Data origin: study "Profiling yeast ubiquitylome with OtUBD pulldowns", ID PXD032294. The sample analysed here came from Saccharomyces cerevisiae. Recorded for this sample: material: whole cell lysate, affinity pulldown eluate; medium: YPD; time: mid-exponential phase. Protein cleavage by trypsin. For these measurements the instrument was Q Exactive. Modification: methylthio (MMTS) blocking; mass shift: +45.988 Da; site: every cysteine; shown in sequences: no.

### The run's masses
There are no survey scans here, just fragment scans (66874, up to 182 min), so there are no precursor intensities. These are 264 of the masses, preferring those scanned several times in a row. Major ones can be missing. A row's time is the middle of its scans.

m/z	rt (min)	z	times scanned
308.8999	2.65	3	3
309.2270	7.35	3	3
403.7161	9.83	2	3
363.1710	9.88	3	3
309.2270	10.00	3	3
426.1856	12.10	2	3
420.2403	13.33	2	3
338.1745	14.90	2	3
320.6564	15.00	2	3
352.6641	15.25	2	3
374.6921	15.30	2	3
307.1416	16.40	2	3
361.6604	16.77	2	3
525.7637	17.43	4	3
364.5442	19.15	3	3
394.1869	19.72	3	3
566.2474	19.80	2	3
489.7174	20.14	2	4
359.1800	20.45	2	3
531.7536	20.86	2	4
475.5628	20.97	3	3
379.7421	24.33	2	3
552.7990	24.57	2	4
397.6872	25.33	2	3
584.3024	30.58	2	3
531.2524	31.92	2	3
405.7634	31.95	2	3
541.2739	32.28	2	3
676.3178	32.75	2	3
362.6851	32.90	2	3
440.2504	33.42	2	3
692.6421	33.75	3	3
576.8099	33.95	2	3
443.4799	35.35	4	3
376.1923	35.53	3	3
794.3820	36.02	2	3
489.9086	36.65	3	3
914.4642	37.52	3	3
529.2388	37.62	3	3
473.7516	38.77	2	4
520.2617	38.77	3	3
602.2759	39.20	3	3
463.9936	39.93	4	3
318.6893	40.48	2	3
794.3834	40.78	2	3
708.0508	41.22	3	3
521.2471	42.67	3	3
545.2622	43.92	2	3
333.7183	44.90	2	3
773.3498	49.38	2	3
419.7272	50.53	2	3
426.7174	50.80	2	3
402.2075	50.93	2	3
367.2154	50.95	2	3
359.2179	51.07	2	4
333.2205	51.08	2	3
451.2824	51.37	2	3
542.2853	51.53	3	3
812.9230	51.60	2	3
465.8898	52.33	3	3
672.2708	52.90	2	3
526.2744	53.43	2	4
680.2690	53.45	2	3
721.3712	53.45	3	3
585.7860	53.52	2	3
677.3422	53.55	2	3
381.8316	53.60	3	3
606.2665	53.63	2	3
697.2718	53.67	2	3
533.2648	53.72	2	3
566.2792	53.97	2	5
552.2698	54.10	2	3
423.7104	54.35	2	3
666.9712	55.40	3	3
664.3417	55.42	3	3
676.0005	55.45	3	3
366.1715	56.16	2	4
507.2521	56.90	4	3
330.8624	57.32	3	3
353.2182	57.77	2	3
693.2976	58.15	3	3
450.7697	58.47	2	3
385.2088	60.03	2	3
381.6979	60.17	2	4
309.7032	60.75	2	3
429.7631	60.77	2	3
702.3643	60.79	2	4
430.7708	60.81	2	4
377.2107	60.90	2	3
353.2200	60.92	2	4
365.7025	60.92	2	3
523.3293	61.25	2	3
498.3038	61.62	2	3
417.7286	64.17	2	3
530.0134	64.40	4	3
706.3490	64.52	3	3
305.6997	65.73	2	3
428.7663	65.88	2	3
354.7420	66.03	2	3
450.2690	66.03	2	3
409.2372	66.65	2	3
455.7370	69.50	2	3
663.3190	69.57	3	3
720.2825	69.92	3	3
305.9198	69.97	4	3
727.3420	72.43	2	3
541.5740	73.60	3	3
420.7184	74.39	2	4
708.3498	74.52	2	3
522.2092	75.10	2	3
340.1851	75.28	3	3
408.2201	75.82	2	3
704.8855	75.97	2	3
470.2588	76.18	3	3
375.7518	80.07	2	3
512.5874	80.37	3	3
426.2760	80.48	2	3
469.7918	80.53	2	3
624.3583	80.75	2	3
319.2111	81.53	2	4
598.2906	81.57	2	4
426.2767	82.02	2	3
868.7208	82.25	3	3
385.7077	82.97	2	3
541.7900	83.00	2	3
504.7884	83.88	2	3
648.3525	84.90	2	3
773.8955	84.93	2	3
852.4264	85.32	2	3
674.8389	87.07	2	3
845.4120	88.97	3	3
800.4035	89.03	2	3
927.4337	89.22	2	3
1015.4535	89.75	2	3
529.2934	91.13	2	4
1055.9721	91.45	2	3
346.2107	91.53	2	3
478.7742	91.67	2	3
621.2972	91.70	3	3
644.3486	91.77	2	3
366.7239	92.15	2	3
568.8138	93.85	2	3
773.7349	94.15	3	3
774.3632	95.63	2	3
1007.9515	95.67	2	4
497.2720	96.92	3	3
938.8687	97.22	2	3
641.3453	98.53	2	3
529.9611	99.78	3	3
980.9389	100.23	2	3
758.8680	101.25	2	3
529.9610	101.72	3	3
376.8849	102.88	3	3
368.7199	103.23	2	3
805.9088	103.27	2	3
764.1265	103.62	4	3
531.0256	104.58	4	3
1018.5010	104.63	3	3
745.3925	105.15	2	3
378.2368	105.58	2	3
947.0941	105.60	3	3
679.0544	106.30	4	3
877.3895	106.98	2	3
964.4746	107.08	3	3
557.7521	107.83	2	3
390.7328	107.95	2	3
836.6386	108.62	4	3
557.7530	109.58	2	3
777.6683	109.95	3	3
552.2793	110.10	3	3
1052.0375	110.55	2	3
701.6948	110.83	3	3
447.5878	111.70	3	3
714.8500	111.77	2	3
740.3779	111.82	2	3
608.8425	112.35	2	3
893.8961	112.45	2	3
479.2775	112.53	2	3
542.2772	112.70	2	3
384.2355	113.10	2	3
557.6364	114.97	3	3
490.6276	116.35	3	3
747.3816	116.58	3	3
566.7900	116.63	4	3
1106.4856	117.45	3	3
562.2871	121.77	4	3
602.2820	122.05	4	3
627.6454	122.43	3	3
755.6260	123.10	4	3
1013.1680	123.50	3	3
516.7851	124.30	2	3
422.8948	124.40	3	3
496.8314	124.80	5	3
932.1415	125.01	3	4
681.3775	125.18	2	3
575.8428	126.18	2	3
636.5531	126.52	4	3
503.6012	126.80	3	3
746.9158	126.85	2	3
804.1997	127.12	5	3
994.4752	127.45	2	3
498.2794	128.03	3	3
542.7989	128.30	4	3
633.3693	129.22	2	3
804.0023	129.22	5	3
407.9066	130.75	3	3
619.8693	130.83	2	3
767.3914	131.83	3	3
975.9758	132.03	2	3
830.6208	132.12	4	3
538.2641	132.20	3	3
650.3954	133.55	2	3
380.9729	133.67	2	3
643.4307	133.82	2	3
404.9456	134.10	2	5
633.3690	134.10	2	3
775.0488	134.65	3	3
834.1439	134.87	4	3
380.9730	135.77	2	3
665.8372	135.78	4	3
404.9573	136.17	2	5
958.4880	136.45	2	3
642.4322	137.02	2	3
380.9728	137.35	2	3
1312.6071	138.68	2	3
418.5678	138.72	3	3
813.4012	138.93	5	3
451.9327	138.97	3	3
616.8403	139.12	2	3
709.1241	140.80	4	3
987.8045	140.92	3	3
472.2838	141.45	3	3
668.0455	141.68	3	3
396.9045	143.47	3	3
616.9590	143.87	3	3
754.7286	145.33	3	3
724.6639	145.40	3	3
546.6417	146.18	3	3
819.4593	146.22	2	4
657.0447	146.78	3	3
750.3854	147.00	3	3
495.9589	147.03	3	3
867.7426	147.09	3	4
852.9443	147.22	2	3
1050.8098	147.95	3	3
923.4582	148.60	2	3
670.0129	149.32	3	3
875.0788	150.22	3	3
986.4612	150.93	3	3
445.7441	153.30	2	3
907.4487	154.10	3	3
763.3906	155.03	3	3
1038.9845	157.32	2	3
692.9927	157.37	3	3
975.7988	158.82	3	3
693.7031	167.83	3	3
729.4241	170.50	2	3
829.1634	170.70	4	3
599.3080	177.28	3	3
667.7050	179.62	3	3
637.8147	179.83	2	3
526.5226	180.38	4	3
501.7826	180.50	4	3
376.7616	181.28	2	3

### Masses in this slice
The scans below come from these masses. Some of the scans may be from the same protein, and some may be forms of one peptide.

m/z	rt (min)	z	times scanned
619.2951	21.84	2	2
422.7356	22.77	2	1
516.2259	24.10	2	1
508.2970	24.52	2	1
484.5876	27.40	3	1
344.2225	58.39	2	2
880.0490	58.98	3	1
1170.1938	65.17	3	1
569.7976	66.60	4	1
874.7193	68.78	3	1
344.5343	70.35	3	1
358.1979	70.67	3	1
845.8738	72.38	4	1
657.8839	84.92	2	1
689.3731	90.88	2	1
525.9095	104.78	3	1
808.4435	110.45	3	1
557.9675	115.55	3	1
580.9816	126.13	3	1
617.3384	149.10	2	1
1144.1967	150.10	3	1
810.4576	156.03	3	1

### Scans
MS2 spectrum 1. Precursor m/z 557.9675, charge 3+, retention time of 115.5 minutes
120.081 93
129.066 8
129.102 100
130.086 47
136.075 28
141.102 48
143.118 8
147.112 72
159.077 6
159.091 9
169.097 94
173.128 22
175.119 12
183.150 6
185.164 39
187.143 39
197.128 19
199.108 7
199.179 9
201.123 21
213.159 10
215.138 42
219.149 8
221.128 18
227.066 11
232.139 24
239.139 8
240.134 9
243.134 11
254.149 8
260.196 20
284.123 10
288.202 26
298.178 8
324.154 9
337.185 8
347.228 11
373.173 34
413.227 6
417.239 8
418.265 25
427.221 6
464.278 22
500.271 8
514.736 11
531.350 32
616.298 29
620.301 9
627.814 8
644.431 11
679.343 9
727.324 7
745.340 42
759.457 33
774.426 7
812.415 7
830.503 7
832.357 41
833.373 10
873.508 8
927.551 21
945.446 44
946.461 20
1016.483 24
Annotated peaks: y1-H2O 129.102, y1-NH3 130.086, y1 147.112, y4-NH3++ 201.123, b2-H2O 227.066, y2 260.196, DPA internal 284.123, y3 347.228, b6++ 373.173, y4 418.265, y9++ 464.278, b9++ 514.736, y5 531.350, b11++ 627.814, y6 644.431, b6-H2O 727.324, b6 745.340, y7 759.457, y8 830.503, y9 927.551
Proposed peptide: (ac)-SDTKRDPADLLASLK
Probability: 99%
Could also be: none close
Protein: ATP-dependent RNA helicase DBP5 (DBP5, P20449)

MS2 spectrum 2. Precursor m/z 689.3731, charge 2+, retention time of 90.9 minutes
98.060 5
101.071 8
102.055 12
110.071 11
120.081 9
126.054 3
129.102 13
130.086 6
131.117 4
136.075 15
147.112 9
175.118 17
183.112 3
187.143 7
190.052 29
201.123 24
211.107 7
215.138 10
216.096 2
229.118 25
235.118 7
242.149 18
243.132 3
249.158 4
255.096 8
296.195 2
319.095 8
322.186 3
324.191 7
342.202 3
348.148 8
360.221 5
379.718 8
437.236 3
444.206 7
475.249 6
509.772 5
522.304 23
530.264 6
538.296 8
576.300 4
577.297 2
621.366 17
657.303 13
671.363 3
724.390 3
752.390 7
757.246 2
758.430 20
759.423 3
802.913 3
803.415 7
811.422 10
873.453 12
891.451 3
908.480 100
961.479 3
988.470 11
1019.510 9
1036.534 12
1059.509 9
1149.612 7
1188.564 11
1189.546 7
Annotated peaks: imm(Q) 101.071, a1 102.055, imm(Y) 136.075, y1 175.118, a2 201.123, b2-H2O 211.107, b2 229.118, IQ internal 242.149, b3-H2O 324.191, b3 342.202, y9-H2O++ 509.772, y4 538.296, y6 724.390, y7 811.422, y8-NH3 891.451, y8 908.480, y9-NH3 1019.510, y9 1036.534, y10 1149.612
Proposed peptide: EVIQPSSVSLYR
Probability: 99%
Could also be: none close
Protein: Oxysterol-binding protein homolog 2 (OSH2, Q12451)

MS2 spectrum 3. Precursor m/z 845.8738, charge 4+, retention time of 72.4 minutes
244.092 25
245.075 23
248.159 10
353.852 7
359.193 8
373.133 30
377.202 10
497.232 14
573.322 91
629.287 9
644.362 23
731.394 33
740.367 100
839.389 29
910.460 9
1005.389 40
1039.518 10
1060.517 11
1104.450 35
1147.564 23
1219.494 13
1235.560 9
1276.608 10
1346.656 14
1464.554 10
Annotated peaks: b2 244.092, DE internal 245.075, y2 248.159, y3-H2O 359.193, b3 373.133, y3 377.202, y5 573.322, y6 644.362, y7 731.394, b8 1005.389, y10 1060.517, b9 1104.450, y11 1147.564, b10 1219.494, y13 1346.656
Proposed peptide: (ac)-SNEVDRM(ox)DVDEDESQNIAQSSNQSAPVETK
Probability: 90%
Could also be: none close
Protein: RING-box protein HRT1 (HRT1, Q08273)

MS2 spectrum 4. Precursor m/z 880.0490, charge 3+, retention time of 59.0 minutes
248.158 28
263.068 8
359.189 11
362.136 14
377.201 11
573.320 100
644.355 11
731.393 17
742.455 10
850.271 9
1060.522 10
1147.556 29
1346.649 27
Against scan 3, this peptide measures about 742.34 Da lighter. Recurring here: scan 3's y2, y3, y5, y6, y7, y10, y11 and y13.
Annotated peaks: y2 248.158, b2 263.068, y3-H2O 359.189, b3 362.136, y3 377.201, y5 573.320, y6 644.355, y7 731.393, b7 850.271, y10 1060.522, y11 1147.556, y13 1346.649
Proposed peptide: M(ox)DVDEDESQNIAQSSNQSAPVETK
Probability: 90%
Could also be: none close
Protein: RING-box protein HRT1 (HRT1, Q08273)

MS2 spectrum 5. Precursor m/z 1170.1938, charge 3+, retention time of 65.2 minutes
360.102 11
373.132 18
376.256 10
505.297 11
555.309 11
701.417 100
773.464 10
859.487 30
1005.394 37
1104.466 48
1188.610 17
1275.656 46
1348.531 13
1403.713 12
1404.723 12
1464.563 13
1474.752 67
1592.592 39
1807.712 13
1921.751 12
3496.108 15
Compared with scan 3, this peptide measures about 128.09 Da heavier. Shared peaks include that scan's b3, b8 and b9. Moved by the same mass: scan 3's y2 to 376.256 (y3 here), y3 to 505.297 (y4 here), y5 to 701.417 (y6 here), y7 to 859.487 (y8 here), y10 to 1188.610 (y11 here).
Annotated peaks: DED internal 360.102, b3 373.132, y3 376.256, y4 505.297, PVETK internal 555.309, y6 701.417, y8 859.487, b8 1005.394, b9 1104.466, y11 1188.610, y12 1275.656, b11 1348.531, y13 1403.713, y13 13C 1404.723, y14 1474.752, b13 1592.592, b15 1807.712, b16 1921.751
Proposed peptide: (ac)-SNEVDRM(ox)DVDEDESQNIAQSSNQSAPVETKK
Probability: 99%
Could also be: none close
Protein: RING-box protein HRT1 (HRT1, Q08273)

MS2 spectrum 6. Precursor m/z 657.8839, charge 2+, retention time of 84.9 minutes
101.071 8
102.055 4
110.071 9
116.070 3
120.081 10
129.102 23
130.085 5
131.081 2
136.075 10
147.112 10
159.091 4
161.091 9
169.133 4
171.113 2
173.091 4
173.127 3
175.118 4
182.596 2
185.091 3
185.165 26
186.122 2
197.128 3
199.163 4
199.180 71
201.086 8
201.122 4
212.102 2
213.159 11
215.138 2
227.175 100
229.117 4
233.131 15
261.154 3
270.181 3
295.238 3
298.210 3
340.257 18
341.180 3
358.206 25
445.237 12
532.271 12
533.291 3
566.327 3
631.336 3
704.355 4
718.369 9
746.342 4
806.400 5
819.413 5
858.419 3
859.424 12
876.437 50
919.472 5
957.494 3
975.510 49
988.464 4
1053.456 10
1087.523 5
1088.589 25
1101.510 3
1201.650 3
Annotated peaks: y1-H2O 129.102, y1-NH3 130.085, y1 147.112, SP internal 185.091, IV-CO internal 185.165, a2 199.180, PN internal 212.102, IV internal 213.159, b2 227.175, y2 261.154, IVG internal 270.181, b3 340.257, y3-NH3 341.180, y3 358.206, y4 445.237, y5 532.271, y6 631.336, y7 718.369, y8 819.413, y9-H2O 858.419, y9 876.437, y10-H2O 957.494, y10 975.510, y11 1088.589
Proposed peptide: ILIVGTSVSSPNK
Probability: 99%
Could also be: none close
Protein: Protein MUK1 (MUK1, Q02866)

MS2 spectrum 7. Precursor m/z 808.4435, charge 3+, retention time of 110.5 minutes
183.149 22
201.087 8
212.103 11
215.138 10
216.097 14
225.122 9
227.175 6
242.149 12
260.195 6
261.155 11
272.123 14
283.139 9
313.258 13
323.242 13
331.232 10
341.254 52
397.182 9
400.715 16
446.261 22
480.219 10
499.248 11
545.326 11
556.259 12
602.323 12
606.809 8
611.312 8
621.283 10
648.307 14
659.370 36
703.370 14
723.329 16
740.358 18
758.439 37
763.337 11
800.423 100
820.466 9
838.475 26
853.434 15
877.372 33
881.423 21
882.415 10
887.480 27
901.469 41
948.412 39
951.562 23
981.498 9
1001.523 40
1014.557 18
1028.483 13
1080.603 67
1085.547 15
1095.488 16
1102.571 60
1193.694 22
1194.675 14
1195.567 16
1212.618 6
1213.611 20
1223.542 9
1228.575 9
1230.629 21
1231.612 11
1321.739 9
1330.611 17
Annotated peaks: PN internal 212.103, TL internal 215.138, NT internal 216.097, LQ internal 242.149, y2 260.195, PNA internal 283.139, a3 313.258, b3-H2O 323.242, y3 331.232, b3 341.254, PNAN internal 397.182, y4 446.261, y5 545.326, y11-H2O++ 606.809, PNANTL internal 611.312, y6 659.370, y7 758.439, b8-H2O 820.466, b8 838.475, y8 887.480, b9 951.562, y9 1001.523, b10 1080.603, y10-NH3 1085.547, y10 1102.571, b11 1193.694, y11-H2O 1212.618, y11-NH3 1213.611, y11 1230.629, b12 1321.739
Proposed peptide: KIVPNANTLELQTNEVNVDAIK
Probability: 99%
Could also be: none close
Protein: ATP-dependent RNA helicase DBP5 (DBP5, P20449)

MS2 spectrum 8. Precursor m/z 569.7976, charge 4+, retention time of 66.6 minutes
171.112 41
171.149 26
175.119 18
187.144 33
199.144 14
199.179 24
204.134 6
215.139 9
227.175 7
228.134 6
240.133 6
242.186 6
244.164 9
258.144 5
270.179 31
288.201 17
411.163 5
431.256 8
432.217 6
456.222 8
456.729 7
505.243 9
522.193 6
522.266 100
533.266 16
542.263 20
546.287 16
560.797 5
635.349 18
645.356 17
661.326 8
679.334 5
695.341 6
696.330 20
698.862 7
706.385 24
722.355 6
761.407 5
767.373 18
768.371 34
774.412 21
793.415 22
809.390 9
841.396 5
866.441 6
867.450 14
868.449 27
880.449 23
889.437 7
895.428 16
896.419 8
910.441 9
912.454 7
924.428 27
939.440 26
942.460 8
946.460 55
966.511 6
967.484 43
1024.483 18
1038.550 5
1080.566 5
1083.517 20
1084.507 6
Annotated peaks: y1 175.119, b2 242.186, b5++ 258.144, SEGH internal 411.163, y3 432.217, y4 533.266, y9++ 542.263, y5 661.326, y12++ 698.862, y6 774.412, b8 880.449, y7 889.437, y8 946.460, b9 967.484, b10 1080.566, y9 1083.517
Proposed peptide: LKSEGHEVSILHGDLQTQER
Probability: 99%
Could also be: none close
Protein: ATP-dependent RNA helicase DBP5 (DBP5, P20449)

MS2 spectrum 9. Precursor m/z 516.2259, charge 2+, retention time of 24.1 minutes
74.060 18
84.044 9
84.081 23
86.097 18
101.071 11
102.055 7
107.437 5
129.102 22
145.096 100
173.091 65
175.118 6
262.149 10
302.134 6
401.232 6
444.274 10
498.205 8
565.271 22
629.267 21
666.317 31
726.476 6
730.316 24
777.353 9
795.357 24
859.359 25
Annotated peaks: a1 74.060, imm(E-H2O) 84.044, imm(E) 102.055, a2 145.096, b2 173.091, y1 175.118, y2 262.149, b3 302.134, y5-CH4SO 565.271, y5 629.267, y6-CH4SO 666.317, y6 730.316, y7-CH4SO 795.357, y7 859.359
Proposed peptide: TAETGYM(ox)SR
Probability: 99%
Could also be: none close
Protein: DNA-directed RNA polymerase III subunit RPC1 (RPO31, P04051)

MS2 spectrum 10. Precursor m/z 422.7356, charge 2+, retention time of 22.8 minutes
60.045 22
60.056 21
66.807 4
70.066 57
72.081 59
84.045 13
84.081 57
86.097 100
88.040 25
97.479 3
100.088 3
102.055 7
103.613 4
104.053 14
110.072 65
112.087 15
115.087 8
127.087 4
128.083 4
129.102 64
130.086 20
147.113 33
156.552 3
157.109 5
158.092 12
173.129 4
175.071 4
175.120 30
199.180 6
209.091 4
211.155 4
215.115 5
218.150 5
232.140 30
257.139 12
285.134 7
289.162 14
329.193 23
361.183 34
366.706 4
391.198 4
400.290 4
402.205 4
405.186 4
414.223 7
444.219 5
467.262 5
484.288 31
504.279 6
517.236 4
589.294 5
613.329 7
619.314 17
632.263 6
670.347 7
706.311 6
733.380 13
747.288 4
Annotated peaks: imm(V) 72.081, imm(E-H2O) 84.045, imm(L/I) 86.097, imm(D) 88.040, imm(E) 102.055, imm(R-NH3) 112.087, y1-H2O 157.109, y1-NH3 158.092, y1 175.120, y2-NH3 215.115, y2 232.140, y3 361.183, prec-NH3++ 414.223, b4-NH3 467.262, b4 484.288, y5 589.294, b5 613.329, b6 670.347
Proposed peptide: RVIDEGR
Probability: 98%
Could also be: none close
Protein: tRNA:m(4)X modification enzyme TRM13 (TRM13, Q12383)

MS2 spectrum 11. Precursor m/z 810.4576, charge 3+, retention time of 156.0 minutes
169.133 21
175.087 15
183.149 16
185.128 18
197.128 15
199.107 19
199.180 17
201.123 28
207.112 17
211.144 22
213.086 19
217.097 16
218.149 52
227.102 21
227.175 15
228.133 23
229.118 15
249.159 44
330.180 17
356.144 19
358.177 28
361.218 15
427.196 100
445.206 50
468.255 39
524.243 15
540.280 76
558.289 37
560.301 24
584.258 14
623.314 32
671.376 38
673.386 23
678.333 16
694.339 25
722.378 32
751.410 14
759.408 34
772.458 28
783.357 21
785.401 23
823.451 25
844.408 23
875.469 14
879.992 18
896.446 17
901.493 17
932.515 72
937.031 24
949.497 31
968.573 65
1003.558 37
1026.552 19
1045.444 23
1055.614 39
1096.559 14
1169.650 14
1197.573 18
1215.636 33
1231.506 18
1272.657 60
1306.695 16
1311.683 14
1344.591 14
Annotated peaks: PV-CO internal 169.133, PV internal 197.128, LL-CO internal 199.180, y2-NH3 201.123, y2 218.149, LL internal 227.175, IN internal 228.133, LD internal 229.118, a3 330.180, b3 358.177, b4-H2O 427.196, b4 445.206, b5-H2O 540.280, b5 558.289, y5 560.301, b6 671.376, y6 673.386, b13-H2O++ 722.378, y14++ 759.408, y7 772.458, y15++ 823.451, y16++ 879.992, y9 968.573, y10 1055.614, y11 1169.650, y12 1306.695
Proposed peptide: (pyro)-QVFSLLIKPNHNSPVVINLDAK
Probability: 99%
Could also be: none close
Protein: DNA-directed RNA polymerase III subunit RPC1 (RPO31, P04051)

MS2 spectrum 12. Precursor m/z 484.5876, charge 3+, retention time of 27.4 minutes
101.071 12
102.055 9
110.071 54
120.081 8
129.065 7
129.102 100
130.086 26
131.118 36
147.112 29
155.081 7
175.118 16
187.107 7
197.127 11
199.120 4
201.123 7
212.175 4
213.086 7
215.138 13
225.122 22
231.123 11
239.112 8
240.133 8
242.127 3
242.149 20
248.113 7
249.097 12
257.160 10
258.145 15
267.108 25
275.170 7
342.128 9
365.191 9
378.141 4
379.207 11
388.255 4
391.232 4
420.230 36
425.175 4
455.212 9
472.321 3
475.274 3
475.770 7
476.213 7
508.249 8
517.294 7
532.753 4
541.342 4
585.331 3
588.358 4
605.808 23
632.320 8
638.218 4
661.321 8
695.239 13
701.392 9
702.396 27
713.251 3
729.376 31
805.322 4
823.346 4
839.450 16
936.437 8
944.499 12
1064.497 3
Annotated peaks: imm(Q) 101.071, imm(E) 102.055, imm(H) 110.071, y1-H2O 129.102, y1-NH3 130.086, y1 147.112, PD internal 213.086, b2-NH3 225.122, HE-CO internal 239.112, b2 242.149, HE-H2O internal 249.097, y2-H2O 257.160, y2-NH3 258.145, HE internal 267.108, y2 275.170, PDE internal 342.128, y6++ 365.191, b3 379.207, y3 388.255, y7-H2O++ 420.230, PDEI internal 455.212, b4 508.249, y4 517.294, b9++ 532.753, y10++ 605.808, y5 632.320, y11-NH3++ 661.321, y6 729.376, y7-H2O 839.450, y8 944.499, b9 1064.497
Proposed peptide: LQHESKPDEIQK
Probability: 99%
Could also be: none close
Protein: Heat shock protein 78, mitochondrial (HSP78, P33416)

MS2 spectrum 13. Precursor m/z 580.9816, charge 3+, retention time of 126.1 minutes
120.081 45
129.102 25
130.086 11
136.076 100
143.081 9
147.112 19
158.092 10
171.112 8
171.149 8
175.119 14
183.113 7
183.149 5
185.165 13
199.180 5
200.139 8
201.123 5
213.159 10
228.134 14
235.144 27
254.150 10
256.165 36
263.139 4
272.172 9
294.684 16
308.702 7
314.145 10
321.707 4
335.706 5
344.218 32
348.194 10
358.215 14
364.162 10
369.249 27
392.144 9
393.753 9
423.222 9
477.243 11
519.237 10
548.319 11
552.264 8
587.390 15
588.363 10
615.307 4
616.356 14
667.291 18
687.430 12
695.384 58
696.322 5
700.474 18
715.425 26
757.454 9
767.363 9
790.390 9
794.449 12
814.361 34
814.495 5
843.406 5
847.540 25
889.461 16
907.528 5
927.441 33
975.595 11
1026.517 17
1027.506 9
Annotated peaks: imm(F) 120.081, y1-H2O 129.102, y1-NH3 130.086, imm(Y) 136.076, y1 147.112, b6++ 358.215, FDE internal 392.144, y3 423.222, y4 552.264, a5 588.363, b5 616.356, y5 667.291, a6 687.430, b6 715.425, y6 814.361, b7 814.495, y7 927.441, y8 1026.517
Proposed peptide: RKPYAVVLFDEFEK
Probability: 99%
Could also be: none close
Protein: Heat shock protein 78, mitochondrial (HSP78, P33416)

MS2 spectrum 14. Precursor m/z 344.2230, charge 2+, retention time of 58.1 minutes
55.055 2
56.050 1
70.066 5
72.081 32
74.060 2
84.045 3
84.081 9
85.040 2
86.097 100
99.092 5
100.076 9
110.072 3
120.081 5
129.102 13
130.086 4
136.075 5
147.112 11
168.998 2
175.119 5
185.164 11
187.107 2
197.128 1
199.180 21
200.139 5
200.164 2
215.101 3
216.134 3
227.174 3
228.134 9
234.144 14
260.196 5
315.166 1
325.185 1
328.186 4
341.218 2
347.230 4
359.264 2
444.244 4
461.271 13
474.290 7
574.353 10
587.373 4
Annotated peaks: imm(K-NH3) 84.081, imm(L/I) 86.097, y1-H2O 129.102, y1-NH3 130.086, y1 147.112, LL-CO internal 199.180, a3 200.139, y2-H2O 216.134, LL internal 227.174, b3 228.134, y2 234.144, b4 341.218, y3 347.230, y6 574.353
Proposed peptide: IGGLLSK
Probability: 95%
Could also be: none close
Protein: DNA-directed RNA polymerase III subunit RPC1 (RPO31, P04051) (or a close relative)

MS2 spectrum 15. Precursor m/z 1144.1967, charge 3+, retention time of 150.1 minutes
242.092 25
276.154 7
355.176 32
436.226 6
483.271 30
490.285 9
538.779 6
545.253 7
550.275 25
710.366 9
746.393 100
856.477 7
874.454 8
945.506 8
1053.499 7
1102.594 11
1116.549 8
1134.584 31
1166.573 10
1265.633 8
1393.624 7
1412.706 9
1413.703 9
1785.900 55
Annotated peaks: y3 436.226, b6 545.253, y4 550.275, y6 746.393, y7 874.454, y8 945.506, y10 1116.549
Proposed peptide: TSAN(deam)GIVQFTYGGDGLDPLEM(ox)EGNAQPVNFNR via the M+2 peak
Probability: 60%
Could also be: something else [40%]
Protein: DNA-directed RNA polymerase III subunit RPC1 (RPO31, P04051), if the peptide is right

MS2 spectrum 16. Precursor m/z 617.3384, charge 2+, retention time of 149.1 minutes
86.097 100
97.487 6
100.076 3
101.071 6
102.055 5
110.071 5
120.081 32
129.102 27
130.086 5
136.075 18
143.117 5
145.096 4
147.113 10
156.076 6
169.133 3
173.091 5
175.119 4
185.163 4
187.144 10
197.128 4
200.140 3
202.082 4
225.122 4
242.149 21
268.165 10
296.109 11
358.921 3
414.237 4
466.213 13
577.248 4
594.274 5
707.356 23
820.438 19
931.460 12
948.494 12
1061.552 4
Annotated peaks: imm(L/I) 86.097, imm(Q) 101.071, y1-H2O 129.102, y1-NH3 130.086, a2 145.096, y1 147.113, b2 173.091, IQ internal 242.149, b3-H2O 268.165, y2 296.109, b4 414.237, y4 466.213, y5-NH3 577.248, y5 594.274, y6 707.356, y7 820.438, y8 948.494
Proposed peptide: ATIQILQGICK
Probability: 99%
Could also be: none close
Protein: DNA-directed RNA polymerase III subunit RPC1 (RPO31, P04051)

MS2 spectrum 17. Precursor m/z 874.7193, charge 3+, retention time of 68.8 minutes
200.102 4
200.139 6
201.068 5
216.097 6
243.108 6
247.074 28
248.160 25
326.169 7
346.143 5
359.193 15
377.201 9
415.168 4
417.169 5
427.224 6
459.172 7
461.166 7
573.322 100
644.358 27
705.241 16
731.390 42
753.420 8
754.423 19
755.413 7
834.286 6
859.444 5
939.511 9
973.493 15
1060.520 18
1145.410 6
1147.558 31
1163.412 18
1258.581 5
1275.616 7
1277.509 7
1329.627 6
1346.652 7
Compared with scan 4, the neutral mass is about 15.99 Da lighter. Recurring here: that scan's y2, y3, y5, y6, y7, y10, y11 and y13. Shifted by that mass: scan 4's b2 to 247.074, b3 to 346.143, b7 to 834.286.
Annotated peaks: AQ internal 200.102, SQ internal 216.097, QN internal 243.108, b2 247.074, y2 248.160, PVE internal 326.169, b3 346.143, y3-H2O 359.193, y3 377.201, QSSN internal 417.169, DVDE internal 459.172, b4 461.166, y5 573.322, y6 644.358, b6 705.241, y7 731.390, b7 834.286, y8 859.444, y9 973.493, y10 1060.520, b10-H2O 1145.410, y11 1147.558, b10 1163.412, y12-NH3 1258.581, y12 1275.616, y13-NH3 1329.627, y13 1346.652
Proposed peptide: MDVDEDESQNIAQSSNQSAPVETK
Probability: 99%
Could also be: none close
Protein: RING-box protein HRT1 (HRT1, Q08273)

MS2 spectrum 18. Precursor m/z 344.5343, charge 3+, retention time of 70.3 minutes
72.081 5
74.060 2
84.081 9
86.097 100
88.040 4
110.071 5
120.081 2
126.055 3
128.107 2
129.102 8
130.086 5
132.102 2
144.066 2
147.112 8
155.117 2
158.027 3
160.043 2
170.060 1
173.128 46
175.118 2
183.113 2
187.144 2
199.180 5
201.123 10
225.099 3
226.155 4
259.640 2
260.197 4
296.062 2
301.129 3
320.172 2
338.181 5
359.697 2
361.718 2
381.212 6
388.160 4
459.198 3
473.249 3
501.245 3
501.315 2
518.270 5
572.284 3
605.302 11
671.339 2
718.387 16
Annotated peaks: y1++ 74.060, imm(K-NH3) 84.081, imm(L/I) 86.097, imm(H) 110.071, y1-H2O 129.102, y1-NH3 130.086, y1 147.112, a2 173.128, b2-H2O 183.113, b2 201.123, SH internal 225.099, y4++ 259.640, HY internal 301.129, LSH-H2O internal 320.172, LSH internal 338.181, y6++ 359.697, y3 381.212, SHY internal 388.160, SHYA internal 459.198, y4-NH3 501.245, y4 518.270, y5 605.302, y6 718.387
Proposed peptide: LSILSHYAK
Probability: 99%
Could also be: none close
Protein: DNA-directed RNA polymerase III subunit RPC1 (RPO31, P04051)

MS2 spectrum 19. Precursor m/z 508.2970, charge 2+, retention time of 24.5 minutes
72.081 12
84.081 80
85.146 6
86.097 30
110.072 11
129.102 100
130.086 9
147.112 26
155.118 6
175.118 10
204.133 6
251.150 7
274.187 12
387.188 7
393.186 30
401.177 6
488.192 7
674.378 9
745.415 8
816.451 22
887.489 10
Annotated peaks: imm(K-NH3) 84.081, imm(L/I) 86.097, y1-H2O 129.102, y1-NH3 130.086, y1 147.112, y8 674.378, y9 745.415, y10 816.451, y11 887.489
Proposed peptide: KAAAGAGSAALK
Probability: 90%
Could also be: none close
Protein: DNA-directed RNA polymerase III subunit RPC1 (RPO31, P04051)

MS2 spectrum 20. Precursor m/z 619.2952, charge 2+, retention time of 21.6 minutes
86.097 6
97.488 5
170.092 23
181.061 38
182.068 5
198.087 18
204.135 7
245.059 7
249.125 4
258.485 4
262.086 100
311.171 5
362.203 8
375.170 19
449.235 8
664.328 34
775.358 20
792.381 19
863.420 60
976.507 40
Annotated peaks: imm(L/I) 86.097, b2-CH4SO 198.087, y2 204.135, b2-NH3 245.059, b2 262.086, b3-CH4SO 311.171, y4 362.203, b3 375.170, y5 449.235, y7 664.328, y8-NH3 775.358, y8 792.381, y9 863.420, y10 976.507
Proposed peptide: NM(ox)IAQSQSGTGK
Probability: 99%
Could also be: none close
Protein: ATP-dependent RNA helicase DBP5 (DBP5, P20449)

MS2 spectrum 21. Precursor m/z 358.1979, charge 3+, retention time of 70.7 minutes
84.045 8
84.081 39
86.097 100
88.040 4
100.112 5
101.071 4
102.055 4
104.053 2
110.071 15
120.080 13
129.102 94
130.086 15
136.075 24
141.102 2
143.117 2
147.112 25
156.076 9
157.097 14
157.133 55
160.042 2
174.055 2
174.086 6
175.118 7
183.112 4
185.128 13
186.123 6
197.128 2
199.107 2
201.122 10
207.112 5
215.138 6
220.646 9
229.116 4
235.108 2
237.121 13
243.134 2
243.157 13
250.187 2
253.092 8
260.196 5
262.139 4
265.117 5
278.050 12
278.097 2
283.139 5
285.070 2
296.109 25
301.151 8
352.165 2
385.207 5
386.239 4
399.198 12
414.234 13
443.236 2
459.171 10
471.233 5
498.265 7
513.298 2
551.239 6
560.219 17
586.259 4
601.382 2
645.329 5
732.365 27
Annotated peaks: imm(K-NH3) 84.081, imm(L/I) 86.097, imm(D) 88.040, imm(H) 110.071, imm(F) 120.080, a2 129.102, y1-NH3 130.086, y1 147.112, b2 157.097, AI-CO internal 157.133, IS-H2O internal 183.112, AI internal 185.128, IS internal 201.122, SF-CO internal 207.112, SF internal 235.108, HD internal 253.092, y2 262.139, y3 399.198, SFVH internal 471.233, y4 498.265, y5 645.329, y6 732.365
Proposed peptide: GVAISFVHDK
Probability: 99%
Could also be: none close
Protein: ATP-dependent RNA helicase DBP5 (DBP5, P20449)
Probably mixed in: GKDLVTYCK (3+, m/z 358.18): b2 186.123, y2 296.109, b3 301.151, b4 414.234, y3 459.171, b5 513.298, y4 560.219

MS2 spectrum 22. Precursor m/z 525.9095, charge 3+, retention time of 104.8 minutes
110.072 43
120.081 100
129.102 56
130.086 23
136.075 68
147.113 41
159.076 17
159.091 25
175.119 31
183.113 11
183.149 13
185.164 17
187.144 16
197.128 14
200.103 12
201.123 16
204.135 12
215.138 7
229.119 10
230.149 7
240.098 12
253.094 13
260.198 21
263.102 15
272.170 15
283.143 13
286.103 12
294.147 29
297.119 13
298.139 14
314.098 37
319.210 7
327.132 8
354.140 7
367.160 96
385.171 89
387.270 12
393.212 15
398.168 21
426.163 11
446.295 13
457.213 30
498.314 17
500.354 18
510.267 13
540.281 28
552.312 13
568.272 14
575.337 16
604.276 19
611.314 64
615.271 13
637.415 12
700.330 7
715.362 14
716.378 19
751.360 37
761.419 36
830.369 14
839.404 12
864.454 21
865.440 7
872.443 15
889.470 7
Annotated peaks: imm(H) 110.072, imm(F) 120.081, y1-H2O 129.102, y1-NH3 130.086, imm(Y) 136.075, y1 147.113, y2-CH4SO 230.149, y2 294.147, TDH internal 354.140, y3-CH4SO 393.212, y3 457.213, a5 540.281, b5 568.272, y4 604.276, y5-CH4SO 611.314, b7 830.369
Proposed peptide: TTDHLFDAAFYM(ox)K
Probability: 99%
Could also be: none close
Protein: DNA-directed RNA polymerase III subunit RPC1 (RPO31, P04051)

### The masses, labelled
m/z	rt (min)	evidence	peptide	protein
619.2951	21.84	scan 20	NM(ox)IAQSQSGTGK	DBP5
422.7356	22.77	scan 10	RVIDEGR	TRM13
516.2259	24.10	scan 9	TAETGYM(ox)SR	RPO31
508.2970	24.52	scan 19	KAAAGAGSAALK	RPO31
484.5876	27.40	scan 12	LQHESKPDEIQK	HSP78
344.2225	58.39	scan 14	IGGLLSK	RPO31 (or a close relative)
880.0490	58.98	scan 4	M(ox)DVDEDESQNIAQSSNQSAPVETK	HRT1
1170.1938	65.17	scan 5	(ac)-SNEVDRM(ox)DVDEDESQNIAQSSNQSAPVETKK	HRT1
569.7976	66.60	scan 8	LKSEGHEVSILHGDLQTQER	DBP5
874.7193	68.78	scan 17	MDVDEDESQNIAQSSNQSAPVETK	HRT1
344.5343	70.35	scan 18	LSILSHYAK	RPO31
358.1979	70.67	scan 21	GVAISFVHDK	DBP5
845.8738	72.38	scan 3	(ac)-SNEVDRM(ox)DVDEDESQNIAQSSNQSAPVETK	HRT1
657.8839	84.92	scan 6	ILIVGTSVSSPNK	MUK1
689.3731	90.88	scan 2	EVIQPSSVSLYR	OSH2
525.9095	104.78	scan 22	TTDHLFDAAFYM(ox)K	RPO31
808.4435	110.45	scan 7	KIVPNANTLELQTNEVNVDAIK	DBP5
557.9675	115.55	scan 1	(ac)-SDTKRDPADLLASLK	DBP5
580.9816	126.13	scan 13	RKPYAVVLFDEFEK	HSP78
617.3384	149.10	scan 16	ATIQILQGICK	RPO31
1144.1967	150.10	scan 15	TSAN(deam)GIVQFTYGGDGLDPLEM(ox)EGNAQPVNFNR via the M+2 peak (uncertain)	RPO31, if the peptide is right
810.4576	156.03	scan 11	(pyro)-QVFSLLIKPNHNSPVVINLDAK	RPO31

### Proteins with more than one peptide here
- Scans 1, 7, 8, 20 and 21: 5 peptides of ATP-dependent RNA helicase DBP5 (DBP5, P20449). These scans cover residues 2-16, 133-144, 284-305, 350-369 and 434-443 of its 482 residues.
- Scans 3, 4, 5 and 17: 3 peptides of RING-box protein HRT1 (HRT1, Q08273). These scans cover residues 2-32 of its 121 residues.
- Scans 9, 11, 14, 16, 18, 19 and 22: 7 peptides of DNA-directed RNA polymerase III subunit RPC1 (RPO31, P04051). These scans cover residues 98-108, 166-177, 483-491, 608-629, 766-772, 879-887 and 1392-1404 of its 1460 residues. 1 of the peptides could also come from a close relative. Scan 15 may belong here too.
- Scans 12 and 13: 2 peptides of Heat shock protein 78, mitochondrial (HSP78, P33416). These scans cover residues 338-349 and 604-617 of its 811 residues.